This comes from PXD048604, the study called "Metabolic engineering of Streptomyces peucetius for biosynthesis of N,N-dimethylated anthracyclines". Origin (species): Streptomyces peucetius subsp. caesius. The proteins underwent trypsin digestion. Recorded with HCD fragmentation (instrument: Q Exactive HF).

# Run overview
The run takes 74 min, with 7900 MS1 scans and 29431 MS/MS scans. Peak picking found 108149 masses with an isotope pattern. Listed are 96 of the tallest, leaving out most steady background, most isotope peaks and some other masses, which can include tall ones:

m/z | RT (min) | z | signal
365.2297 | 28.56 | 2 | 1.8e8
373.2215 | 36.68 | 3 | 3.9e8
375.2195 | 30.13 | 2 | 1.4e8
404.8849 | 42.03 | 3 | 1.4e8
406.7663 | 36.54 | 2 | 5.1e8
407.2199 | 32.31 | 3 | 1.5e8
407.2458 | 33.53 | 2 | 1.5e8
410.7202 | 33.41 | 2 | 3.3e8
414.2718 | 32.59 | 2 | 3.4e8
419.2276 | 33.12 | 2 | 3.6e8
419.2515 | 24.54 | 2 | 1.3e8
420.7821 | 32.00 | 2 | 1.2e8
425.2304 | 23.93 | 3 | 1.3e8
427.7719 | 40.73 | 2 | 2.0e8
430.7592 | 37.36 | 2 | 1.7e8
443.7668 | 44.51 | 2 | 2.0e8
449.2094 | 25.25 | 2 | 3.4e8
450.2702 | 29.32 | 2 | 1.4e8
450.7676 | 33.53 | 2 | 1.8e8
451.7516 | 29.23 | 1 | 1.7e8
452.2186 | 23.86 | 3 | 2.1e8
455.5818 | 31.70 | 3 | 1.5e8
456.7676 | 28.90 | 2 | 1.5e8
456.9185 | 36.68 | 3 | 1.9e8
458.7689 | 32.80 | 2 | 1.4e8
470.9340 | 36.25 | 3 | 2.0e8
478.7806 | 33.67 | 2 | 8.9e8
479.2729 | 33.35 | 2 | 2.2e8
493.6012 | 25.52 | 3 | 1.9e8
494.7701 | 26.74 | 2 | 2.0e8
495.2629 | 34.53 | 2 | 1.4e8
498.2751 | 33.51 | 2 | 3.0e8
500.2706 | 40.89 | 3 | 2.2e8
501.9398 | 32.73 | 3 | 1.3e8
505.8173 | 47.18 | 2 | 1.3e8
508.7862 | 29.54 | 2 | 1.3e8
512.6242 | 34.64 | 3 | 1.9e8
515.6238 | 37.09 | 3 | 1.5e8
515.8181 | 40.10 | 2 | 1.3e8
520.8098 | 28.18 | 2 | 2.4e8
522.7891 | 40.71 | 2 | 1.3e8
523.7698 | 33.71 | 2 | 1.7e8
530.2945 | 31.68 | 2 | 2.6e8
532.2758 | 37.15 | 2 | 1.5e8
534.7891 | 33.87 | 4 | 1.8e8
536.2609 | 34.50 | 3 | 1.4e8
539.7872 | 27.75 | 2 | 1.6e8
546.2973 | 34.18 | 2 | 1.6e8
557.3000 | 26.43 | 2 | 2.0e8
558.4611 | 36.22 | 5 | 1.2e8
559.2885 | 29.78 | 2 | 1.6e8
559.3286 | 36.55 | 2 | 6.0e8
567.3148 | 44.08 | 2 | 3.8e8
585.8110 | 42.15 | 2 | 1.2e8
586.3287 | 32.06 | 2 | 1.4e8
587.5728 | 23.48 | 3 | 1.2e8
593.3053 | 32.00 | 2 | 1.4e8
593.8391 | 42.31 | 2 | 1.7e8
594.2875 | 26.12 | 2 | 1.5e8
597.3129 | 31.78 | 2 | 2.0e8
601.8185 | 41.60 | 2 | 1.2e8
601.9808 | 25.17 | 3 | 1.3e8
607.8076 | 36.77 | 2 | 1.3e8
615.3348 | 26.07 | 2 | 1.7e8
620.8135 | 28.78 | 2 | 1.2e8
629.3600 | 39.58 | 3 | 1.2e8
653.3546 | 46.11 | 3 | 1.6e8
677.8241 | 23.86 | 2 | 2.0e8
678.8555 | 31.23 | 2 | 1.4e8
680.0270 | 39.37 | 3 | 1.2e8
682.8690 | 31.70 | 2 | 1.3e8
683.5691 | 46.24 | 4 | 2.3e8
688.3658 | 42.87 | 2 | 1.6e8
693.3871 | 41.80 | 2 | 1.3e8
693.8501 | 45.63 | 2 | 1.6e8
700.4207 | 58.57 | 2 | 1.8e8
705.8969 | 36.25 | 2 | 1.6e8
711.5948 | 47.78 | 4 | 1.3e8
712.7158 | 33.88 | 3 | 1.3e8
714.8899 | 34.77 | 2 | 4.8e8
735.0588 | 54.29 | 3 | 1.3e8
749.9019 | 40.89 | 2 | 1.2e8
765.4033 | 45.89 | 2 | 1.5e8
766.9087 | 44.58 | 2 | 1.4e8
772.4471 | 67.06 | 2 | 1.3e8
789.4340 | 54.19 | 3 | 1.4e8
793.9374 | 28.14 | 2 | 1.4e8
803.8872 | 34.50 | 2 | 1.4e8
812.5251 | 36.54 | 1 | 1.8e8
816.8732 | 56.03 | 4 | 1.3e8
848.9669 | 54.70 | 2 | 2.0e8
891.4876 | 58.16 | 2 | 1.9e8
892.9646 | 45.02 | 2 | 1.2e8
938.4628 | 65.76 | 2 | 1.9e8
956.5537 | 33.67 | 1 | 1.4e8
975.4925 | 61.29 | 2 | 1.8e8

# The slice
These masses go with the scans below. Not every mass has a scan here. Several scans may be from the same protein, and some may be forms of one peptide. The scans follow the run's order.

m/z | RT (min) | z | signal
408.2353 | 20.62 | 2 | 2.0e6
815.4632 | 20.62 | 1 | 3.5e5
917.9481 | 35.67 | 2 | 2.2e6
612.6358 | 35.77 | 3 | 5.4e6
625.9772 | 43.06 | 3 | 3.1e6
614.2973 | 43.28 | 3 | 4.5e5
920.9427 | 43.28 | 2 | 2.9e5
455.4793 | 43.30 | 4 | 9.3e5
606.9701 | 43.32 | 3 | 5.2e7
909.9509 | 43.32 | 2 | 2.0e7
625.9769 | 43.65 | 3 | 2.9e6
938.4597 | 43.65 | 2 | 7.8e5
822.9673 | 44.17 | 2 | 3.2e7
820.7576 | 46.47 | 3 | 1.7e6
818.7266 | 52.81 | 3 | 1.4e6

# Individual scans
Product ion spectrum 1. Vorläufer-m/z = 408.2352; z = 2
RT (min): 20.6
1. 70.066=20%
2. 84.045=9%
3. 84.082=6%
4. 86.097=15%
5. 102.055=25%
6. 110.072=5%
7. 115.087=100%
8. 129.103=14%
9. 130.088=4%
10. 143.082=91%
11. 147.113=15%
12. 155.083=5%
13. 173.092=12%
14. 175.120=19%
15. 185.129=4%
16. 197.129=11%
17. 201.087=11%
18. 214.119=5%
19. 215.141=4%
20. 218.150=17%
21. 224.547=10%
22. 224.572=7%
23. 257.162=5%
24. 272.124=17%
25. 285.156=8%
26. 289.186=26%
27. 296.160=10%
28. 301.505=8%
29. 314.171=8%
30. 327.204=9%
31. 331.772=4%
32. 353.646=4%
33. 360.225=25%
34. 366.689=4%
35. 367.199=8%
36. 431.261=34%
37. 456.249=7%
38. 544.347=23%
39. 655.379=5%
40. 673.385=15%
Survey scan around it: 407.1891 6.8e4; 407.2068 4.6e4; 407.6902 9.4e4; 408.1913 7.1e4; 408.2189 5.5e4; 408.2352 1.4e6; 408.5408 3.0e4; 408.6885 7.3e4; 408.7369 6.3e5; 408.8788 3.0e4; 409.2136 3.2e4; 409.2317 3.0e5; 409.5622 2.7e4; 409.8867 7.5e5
Likeliest peptide: AAELAAAAK [near certain]
From: Succinate--CoA ligase [ADP-forming] subunit beta (sucC, A0ABY6IA98)
Fragment annotation: 84.045 [imm(E-H2O)], 84.082 [imm(K-NH3)], 86.097 [imm(L/I)], 102.055 [imm(E)], 115.087 [a2], 129.103 [y1-H2O], 130.088 [y1-NH3], 143.082 [b2], 147.113 [y1], 173.092 [int AE-CO], 185.129 [int LA], 201.087 [int AE], 214.119 [int AAA], 218.150 [y2], 272.124 [b3], 285.156 [int AAAA], 289.186 [y3], 296.160 [int AEL-H2O], 314.171 [int AEL], 327.204 [int LAAA], 360.225 [y4], 367.199 [b4-H2O], 431.261 [y5], 456.249 [b5], 544.347 [y6], 655.379 [y7-H2O], 673.385 [y7]

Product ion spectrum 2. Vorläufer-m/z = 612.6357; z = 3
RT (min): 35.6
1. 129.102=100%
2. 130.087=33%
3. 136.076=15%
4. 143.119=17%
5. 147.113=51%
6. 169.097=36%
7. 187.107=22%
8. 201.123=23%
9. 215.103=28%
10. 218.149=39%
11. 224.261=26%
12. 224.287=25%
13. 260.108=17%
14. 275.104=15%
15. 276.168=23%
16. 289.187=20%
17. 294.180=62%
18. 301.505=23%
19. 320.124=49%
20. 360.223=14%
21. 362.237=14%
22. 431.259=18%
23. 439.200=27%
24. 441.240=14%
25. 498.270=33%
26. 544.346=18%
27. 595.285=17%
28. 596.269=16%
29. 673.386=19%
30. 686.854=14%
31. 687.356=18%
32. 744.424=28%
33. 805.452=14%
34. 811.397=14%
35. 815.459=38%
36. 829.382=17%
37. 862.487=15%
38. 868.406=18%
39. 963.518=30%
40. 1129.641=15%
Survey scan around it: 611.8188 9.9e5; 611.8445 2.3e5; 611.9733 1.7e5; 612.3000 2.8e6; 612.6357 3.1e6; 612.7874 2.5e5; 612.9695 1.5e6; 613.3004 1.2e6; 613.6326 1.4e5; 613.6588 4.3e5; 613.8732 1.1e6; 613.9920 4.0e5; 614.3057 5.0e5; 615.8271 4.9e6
Likeliest peptide: VDTM(+15.99)DGAADKAAELAAAAK selected as M+1 [near certain]
From: Succinate--CoA ligase [ADP-forming] subunit beta (sucC, A0ABY6IA98)
Fragment annotation: 129.102 [y1-H2O], 130.087 [y1-NH3], 147.113 [y1], 187.107 [a2], 201.123 [y2-NH3], 215.103 [b2], 218.149 [y2], 289.187 [y3], 360.223 [y4], 431.259 [y5], 544.346 [y6], 673.386 [y7], 686.854 [y15²⁺], 687.356 [y15²⁺+i], 744.424 [y8], 815.459 [y9], 868.406 [y18²⁺]

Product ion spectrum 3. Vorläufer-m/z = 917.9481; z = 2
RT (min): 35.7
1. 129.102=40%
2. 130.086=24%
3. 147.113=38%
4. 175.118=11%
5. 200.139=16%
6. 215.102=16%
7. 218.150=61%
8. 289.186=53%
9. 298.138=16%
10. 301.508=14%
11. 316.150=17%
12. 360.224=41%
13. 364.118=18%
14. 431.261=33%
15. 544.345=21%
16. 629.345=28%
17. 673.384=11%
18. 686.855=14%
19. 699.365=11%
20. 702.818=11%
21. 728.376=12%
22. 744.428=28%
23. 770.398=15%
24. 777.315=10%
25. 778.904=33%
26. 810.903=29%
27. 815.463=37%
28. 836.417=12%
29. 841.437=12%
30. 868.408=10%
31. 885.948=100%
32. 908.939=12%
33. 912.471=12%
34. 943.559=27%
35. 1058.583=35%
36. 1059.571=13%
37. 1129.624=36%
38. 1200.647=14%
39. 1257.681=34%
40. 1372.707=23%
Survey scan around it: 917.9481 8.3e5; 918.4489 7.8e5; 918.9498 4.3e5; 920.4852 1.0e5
Compared with scan 1, this peptide measures about 1019.43 Da heavier. Shared peaks include that scan's y1, y2, y3, y4, y5, y6 and y7.
Likeliest peptide: VDTM(+15.99)DGAADKAAELAAAAK [near certain]
From: Succinate--CoA ligase [ADP-forming] subunit beta (sucC, A0ABY6IA98)
Fragment annotation: 129.102 [y1-H2O], 130.086 [y1-NH3], 147.113 [y1], 200.139 [y2-H2O], 215.102 [b2], 218.150 [y2], 289.186 [y3], 298.138 [b3-H2O], 316.150 [b3], 360.224 [y4], 364.118 [int DTM(+15.99)], 431.261 [y5], 544.345 [y6], 629.345 [y14²⁺], 673.384 [y7], 686.855 [y15²⁺], 702.818 [b14²⁺], 744.428 [y8], 777.315 [b8], 778.904 [y17-CH4SO²⁺], 810.903 [y17²⁺], 815.463 [y9], 836.417 [y18-CH4SO²⁺], 868.408 [y18²⁺], 885.948 [parent-CH4SO²⁺], 908.939 [parent-H2O²⁺], 943.559 [y10], 1058.583 [y11], 1129.624 [y12], 1200.647 [y13], 1257.681 [y14], 1372.707 [y15]

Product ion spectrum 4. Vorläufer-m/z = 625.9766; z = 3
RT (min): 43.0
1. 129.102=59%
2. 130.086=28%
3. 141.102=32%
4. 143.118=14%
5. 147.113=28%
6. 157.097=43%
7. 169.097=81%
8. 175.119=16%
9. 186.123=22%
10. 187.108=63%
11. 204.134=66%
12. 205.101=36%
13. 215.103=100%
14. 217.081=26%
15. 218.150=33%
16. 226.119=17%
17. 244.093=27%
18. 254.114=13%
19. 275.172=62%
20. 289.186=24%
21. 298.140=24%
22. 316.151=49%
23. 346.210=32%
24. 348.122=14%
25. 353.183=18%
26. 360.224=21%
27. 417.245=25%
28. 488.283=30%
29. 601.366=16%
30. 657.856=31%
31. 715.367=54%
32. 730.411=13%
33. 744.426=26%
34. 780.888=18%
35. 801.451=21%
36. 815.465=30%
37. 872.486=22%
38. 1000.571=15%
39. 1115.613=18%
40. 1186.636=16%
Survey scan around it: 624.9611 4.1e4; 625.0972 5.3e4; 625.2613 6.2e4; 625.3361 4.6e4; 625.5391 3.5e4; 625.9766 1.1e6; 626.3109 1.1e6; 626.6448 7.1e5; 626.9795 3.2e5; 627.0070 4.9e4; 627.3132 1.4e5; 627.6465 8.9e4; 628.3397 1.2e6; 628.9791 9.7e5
Likeliest peptide: unidentified

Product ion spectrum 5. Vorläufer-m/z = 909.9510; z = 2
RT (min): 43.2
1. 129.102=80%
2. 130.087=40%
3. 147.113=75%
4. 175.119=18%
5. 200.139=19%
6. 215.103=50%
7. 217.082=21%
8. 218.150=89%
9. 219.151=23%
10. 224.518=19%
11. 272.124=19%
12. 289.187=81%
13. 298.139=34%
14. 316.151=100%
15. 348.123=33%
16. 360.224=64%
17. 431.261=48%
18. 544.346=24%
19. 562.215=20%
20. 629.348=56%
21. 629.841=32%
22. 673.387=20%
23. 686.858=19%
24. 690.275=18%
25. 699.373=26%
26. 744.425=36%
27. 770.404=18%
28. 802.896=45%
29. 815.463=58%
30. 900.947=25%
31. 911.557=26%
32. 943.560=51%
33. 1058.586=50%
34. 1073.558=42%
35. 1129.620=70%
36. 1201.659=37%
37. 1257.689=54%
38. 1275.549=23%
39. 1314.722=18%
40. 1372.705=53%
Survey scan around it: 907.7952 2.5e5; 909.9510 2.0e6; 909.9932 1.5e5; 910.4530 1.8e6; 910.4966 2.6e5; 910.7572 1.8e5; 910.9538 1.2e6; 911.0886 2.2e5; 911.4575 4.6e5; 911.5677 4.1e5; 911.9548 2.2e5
Compared with scan 3, this peptide measures about 15.99 Da lighter. Recurring here: scan 3's y9, y10, y11, y12, y14, y14²⁺, y15 and y15²⁺. Moved by the same mass, divided by the ion's charge: that scan's y17²⁺ to 802.896.
Likeliest peptide: VDTMDGAADKAAELAAAAK [near certain]
From: Succinate--CoA ligase [ADP-forming] subunit beta (sucC, A0ABY6IA98)
Fragment annotation: 129.102 [y1-H2O], 130.087 [y1-NH3], 147.113 [y1], 200.139 [y2-H2O], 215.103 [b2], 217.082 [int DT], 218.150 [y2], 219.151 [y2+i], 272.124 [int AAE], 289.187 [y3], 298.139 [b3-H2O], 316.151 [b3], 348.123 [int DTM], 360.224 [y4], 431.261 [y5], 544.346 [y6], 562.215 [b5], 629.348 [y14²⁺], 673.387 [y7], 686.858 [y15²⁺], 690.275 [b7], 744.425 [y8], 802.896 [y17²⁺], 815.463 [y9], 900.947 [parent-H2O²⁺], 943.560 [y10], 1058.586 [y11], 1129.620 [y12], 1257.689 [y14], 1275.549 [b13], 1372.705 [y15]

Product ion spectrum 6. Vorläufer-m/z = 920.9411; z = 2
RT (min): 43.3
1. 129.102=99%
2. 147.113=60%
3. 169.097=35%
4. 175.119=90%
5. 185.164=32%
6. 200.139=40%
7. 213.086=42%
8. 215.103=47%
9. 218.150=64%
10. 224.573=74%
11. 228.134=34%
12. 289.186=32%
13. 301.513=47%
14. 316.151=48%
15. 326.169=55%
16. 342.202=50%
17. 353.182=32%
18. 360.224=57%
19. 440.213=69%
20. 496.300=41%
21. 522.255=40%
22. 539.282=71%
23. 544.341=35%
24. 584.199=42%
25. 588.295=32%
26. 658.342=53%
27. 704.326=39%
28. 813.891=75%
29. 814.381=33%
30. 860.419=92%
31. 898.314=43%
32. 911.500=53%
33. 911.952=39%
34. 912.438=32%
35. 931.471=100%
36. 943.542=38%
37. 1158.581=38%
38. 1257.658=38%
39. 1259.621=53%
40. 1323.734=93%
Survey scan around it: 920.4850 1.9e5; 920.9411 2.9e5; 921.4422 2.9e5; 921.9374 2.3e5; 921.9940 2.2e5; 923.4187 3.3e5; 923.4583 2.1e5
Relative to scan 5, this peptide measures about 21.98 Da heavier. Shared peaks include that scan's b2, b3, y1, y2, y3, y4 and y6. Moved by the same mass, divided by the ion's charge: scan 5's b5 to 584.199, y17²⁺ to 813.891.
Likeliest peptide: VDTMDGAADKAAELAAAAK, carrying a sodium ion in place of a proton (+21.982 Da) at an undetermined site [very likely]
From: Succinate--CoA ligase [ADP-forming] subunit beta (sucC, A0ABY6IA98)
Fragment annotation: 129.102 [y1-H2O], 147.113 [y1], 200.139 [y2-H2O], 215.103 [b2], 218.150 [y2], 289.186 [y3], 316.151 [b3], 360.224 [y4], 544.341 [y6], 584.199 [b5], 813.891 [y17²⁺], 898.314 [b9]

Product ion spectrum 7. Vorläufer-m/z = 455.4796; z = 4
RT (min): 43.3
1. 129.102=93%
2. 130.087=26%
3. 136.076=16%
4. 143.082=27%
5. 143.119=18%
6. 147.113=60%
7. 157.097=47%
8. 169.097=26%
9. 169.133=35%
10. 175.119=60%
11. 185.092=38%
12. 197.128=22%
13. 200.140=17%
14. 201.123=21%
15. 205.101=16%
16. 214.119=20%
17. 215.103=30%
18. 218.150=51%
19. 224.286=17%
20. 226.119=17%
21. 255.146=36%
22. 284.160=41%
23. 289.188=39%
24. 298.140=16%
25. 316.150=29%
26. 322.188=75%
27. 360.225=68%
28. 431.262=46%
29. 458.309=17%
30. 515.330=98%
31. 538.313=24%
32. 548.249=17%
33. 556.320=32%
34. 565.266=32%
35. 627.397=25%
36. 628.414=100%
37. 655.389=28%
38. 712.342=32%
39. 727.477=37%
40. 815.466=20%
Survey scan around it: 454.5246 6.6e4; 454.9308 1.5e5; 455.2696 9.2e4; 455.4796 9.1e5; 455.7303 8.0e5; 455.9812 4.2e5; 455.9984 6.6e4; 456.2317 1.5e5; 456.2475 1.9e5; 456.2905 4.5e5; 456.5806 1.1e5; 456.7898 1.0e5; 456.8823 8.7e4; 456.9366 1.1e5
Same neutral mass as scan 5, at another charge and at about the same time. Recurring here: that scan's b2, b3, y1, y2, y3, y4, y5 and y9.
Likeliest peptide: VDTMDGAADKAAELAAAAK [very likely]
From: Succinate--CoA ligase [ADP-forming] subunit beta (sucC, A0ABY6IA98)
Fragment annotation: 129.102 [y1-H2O], 130.087 [y1-NH3], 147.113 [y1], 200.140 [y2-H2O], 201.123 [y2-NH3], 214.119 [int AAA], 215.103 [b2], 218.150 [y2], 289.188 [y3], 298.140 [b3-H2O], 316.150 [b3], 360.225 [y4], 431.262 [y5], 815.466 [y9]

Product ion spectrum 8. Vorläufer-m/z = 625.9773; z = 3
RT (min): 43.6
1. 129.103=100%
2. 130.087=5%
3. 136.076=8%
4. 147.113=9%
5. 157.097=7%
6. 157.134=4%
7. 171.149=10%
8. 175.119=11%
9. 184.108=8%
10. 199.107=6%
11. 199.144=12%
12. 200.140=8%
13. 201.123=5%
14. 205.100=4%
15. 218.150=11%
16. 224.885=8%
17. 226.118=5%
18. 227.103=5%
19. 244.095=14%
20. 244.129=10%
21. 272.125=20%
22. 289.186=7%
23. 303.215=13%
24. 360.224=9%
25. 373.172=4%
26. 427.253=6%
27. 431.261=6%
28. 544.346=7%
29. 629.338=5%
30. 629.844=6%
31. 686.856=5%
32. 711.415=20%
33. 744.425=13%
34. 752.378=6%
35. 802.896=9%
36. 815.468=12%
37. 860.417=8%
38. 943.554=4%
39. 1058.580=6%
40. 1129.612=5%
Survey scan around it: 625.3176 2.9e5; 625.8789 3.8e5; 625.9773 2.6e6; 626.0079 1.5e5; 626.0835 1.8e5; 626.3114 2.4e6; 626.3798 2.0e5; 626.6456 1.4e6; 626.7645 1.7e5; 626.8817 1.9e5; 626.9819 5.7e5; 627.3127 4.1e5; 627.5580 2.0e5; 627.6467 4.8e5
Against scan 7, the neutral mass is about 57.02 Da heavier. The peaks in common include scan 7's y1, y2, y3, y4, y5 and y9. Moved by the same mass: scan 7's b2 to 272.125, b3 to 373.172.
Likeliest peptide: (+57.02)-VDTMDGAADKAAELAAAAK [very likely]
From: Succinate--CoA ligase [ADP-forming] subunit beta (sucC, A0ABY6IA98)
Fragment annotation: 129.103 [a1], 130.087 [y1-NH3], 147.113 [y1], 157.097 [b1], 200.140 [y2-H2O], 201.123 [y2-NH3], 218.150 [y2], 244.095 [int DGA], 244.129 [a2], 272.125 [b2], 289.186 [y3], 360.224 [y4], 373.172 [b3], 431.261 [y5], 544.346 [y6], 629.338 [y14²⁺], 629.844 [y14²⁺+i], 686.856 [y15²⁺], 744.425 [y8], 752.378 [y16²⁺], 802.896 [y17²⁺], 815.468 [y9], 860.417 [y18²⁺], 943.554 [y10], 1058.580 [y11], 1129.612 [y12]

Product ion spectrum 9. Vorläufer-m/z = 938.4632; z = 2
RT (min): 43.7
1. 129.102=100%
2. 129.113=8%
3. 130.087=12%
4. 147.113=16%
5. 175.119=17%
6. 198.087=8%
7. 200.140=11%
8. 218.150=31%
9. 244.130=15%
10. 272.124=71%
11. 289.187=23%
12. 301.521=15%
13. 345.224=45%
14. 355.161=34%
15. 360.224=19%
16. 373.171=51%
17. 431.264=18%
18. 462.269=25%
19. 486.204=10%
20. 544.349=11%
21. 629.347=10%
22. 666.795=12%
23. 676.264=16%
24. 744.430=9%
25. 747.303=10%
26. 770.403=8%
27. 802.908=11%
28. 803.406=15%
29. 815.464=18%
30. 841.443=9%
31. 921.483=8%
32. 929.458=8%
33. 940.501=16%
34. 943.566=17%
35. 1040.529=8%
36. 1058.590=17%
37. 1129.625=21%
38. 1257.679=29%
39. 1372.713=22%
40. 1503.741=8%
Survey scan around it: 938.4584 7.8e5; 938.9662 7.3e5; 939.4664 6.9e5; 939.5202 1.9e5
The same neutral mass as scan 8, in a different charge state and at about the same time. Shared peaks include that scan's y6, y8, y9, y10, y11, y12, y14²⁺ and y17²⁺.
Likeliest peptide: (+57.02)-VDTMDGAADKAAELAAAAK [likely]
From: Succinate--CoA ligase [ADP-forming] subunit beta (sucC, A0ABY6IA98), if the peptide is right
Fragment annotation: 129.102 [a1], 130.087 [y1-NH3], 147.113 [y1], 200.140 [y2-H2O], 218.150 [y2], 244.130 [a2], 272.124 [b2], 289.187 [y3], 355.161 [b3-H2O], 360.224 [y4], 373.171 [b3], 431.264 [y5], 486.204 [b4-H2O], 544.349 [y6], 629.347 [y14²⁺], 666.795 [b13²⁺], 676.264 [b6], 744.430 [y8], 747.303 [b7], 802.908 [y17²⁺], 803.406 [y17²⁺+i], 815.464 [y9], 929.458 [parent-H2O²⁺], 943.566 [y10], 1058.590 [y11], 1129.625 [y12], 1257.679 [y14], 1372.713 [y15], 1503.741 [y16]

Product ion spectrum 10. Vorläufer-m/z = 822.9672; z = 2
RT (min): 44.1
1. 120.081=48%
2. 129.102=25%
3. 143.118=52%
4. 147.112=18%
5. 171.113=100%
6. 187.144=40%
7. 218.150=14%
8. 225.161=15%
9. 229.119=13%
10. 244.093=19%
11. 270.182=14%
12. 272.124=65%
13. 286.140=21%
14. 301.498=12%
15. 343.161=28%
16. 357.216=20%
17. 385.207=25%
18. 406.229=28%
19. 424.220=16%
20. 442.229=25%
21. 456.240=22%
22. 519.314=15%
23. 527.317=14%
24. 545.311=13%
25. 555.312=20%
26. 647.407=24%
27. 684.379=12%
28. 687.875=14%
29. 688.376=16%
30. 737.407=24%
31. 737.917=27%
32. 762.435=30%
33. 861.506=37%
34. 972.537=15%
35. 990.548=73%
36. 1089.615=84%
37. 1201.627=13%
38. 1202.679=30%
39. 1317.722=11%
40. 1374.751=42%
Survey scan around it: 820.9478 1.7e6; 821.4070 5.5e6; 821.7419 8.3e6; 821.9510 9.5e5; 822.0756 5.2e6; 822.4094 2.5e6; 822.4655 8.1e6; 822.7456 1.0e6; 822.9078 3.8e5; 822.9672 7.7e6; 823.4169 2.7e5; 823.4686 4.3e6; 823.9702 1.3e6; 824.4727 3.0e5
Likeliest peptide: unidentified

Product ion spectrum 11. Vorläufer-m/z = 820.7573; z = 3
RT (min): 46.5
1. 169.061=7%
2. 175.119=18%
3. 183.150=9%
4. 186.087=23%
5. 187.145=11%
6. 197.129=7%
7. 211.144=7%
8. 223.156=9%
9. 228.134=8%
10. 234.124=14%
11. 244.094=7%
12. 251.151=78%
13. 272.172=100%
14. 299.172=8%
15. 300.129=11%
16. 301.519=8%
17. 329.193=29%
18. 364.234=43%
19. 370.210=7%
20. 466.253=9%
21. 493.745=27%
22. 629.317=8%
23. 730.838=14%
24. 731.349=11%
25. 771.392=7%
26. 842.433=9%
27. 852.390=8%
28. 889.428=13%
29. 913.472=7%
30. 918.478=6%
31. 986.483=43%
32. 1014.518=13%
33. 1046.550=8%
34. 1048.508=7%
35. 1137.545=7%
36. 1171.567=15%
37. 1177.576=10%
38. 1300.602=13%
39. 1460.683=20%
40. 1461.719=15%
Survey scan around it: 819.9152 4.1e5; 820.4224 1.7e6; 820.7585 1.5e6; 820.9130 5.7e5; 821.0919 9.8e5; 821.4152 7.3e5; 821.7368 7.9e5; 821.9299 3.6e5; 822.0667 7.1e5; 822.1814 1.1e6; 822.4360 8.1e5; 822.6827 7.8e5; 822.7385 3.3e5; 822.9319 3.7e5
Likeliest peptide: LHIPITDQQLEGGAPPYYHPGR selected as M+1 [near certain]
Fragment annotation: 175.119 [y1], 183.150 [int IP-CO], 186.087 [int GGA], 211.144 [int IP], 223.156 [a2], 244.094 [int DQ], 251.151 [b2], 329.193 [y3], 364.234 [b3], 370.210 [int QQL], 466.253 [y4], 493.745 [y8²⁺], 629.317 [y5], 889.428 [y7], 986.483 [y8], 1046.550 [b9], 1048.508 [y19²⁺], 1171.567 [y11], 1300.602 [y12]

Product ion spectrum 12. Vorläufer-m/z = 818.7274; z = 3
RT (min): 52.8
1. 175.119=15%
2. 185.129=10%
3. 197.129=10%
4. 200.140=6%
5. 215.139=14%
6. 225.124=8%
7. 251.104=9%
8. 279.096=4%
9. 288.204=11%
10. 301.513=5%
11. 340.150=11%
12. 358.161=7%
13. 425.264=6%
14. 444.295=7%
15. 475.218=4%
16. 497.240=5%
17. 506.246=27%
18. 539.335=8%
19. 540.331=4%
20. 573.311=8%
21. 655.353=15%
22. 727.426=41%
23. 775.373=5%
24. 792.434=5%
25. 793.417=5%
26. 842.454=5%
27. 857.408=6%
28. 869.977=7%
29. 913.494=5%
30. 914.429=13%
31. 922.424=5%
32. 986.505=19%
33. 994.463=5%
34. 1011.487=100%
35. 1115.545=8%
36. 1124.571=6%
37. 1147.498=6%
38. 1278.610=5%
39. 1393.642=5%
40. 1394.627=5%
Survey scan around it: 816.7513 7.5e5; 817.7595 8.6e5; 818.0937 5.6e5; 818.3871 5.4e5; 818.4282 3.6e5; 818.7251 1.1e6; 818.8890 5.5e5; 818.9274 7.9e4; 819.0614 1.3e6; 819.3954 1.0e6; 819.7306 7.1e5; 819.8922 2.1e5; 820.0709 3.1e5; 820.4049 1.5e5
Likeliest peptide: LAFTC(+57.02)TVESSSFLPGSDTEHLR [very likely]
Fragment annotation: 175.119 [y1], 185.129 [b2], 288.204 [y2], 425.264 [y3], 497.240 [y9-H2O²⁺], 506.246 [y9²⁺], 655.353 [y5], 775.373 [b7-H2O], 857.408 [y7], 914.429 [y8], 922.424 [b8], 994.463 [y9-NH3], 1011.487 [y9], 1124.571 [y10]

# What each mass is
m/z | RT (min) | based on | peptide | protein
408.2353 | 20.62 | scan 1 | AAELAAAAK | sucC
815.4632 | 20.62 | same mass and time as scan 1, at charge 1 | AAELAAAAK | sucC
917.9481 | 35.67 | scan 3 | VDTM(+15.99)DGAADKAAELAAAAK | sucC
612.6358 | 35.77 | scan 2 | VDTM(+15.99)DGAADKAAELAAAAK selected as M+1 | sucC
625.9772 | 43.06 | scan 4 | unlabelled | -
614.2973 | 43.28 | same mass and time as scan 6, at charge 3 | VDTMDGAADKAAELAAAAK with a sodium ion in place of a proton (+21.982 Da) (unlocalised) | sucC
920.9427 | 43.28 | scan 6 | VDTMDGAADKAAELAAAAK and a sodium ion in place of a proton (+21.982 Da), position not fixed by the fragments | sucC
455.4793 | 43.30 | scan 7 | VDTMDGAADKAAELAAAAK | sucC
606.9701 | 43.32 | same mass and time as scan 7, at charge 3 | VDTMDGAADKAAELAAAAK | sucC
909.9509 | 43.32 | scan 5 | VDTMDGAADKAAELAAAAK | sucC
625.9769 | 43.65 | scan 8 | (+57.02)-VDTMDGAADKAAELAAAAK | sucC
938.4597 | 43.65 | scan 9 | (+57.02)-VDTMDGAADKAAELAAAAK (uncertain) | sucC, if the peptide is right
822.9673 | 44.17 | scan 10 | unlabelled | -
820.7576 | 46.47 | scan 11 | LHIPITDQQLEGGAPPYYHPGR selected as M+1 | -
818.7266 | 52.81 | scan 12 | LAFTC(+57.02)TVESSSFLPGSDTEHLR | -

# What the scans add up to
- Scans 1, 2, 3, 5, 6, 7 and 8: 2 peptides of Succinate--CoA ligase [ADP-forming] subunit beta (sucC, A0ABY6IA98). These scans cover residues 375-393 of its 393 residues. Scan 9 may belong here too.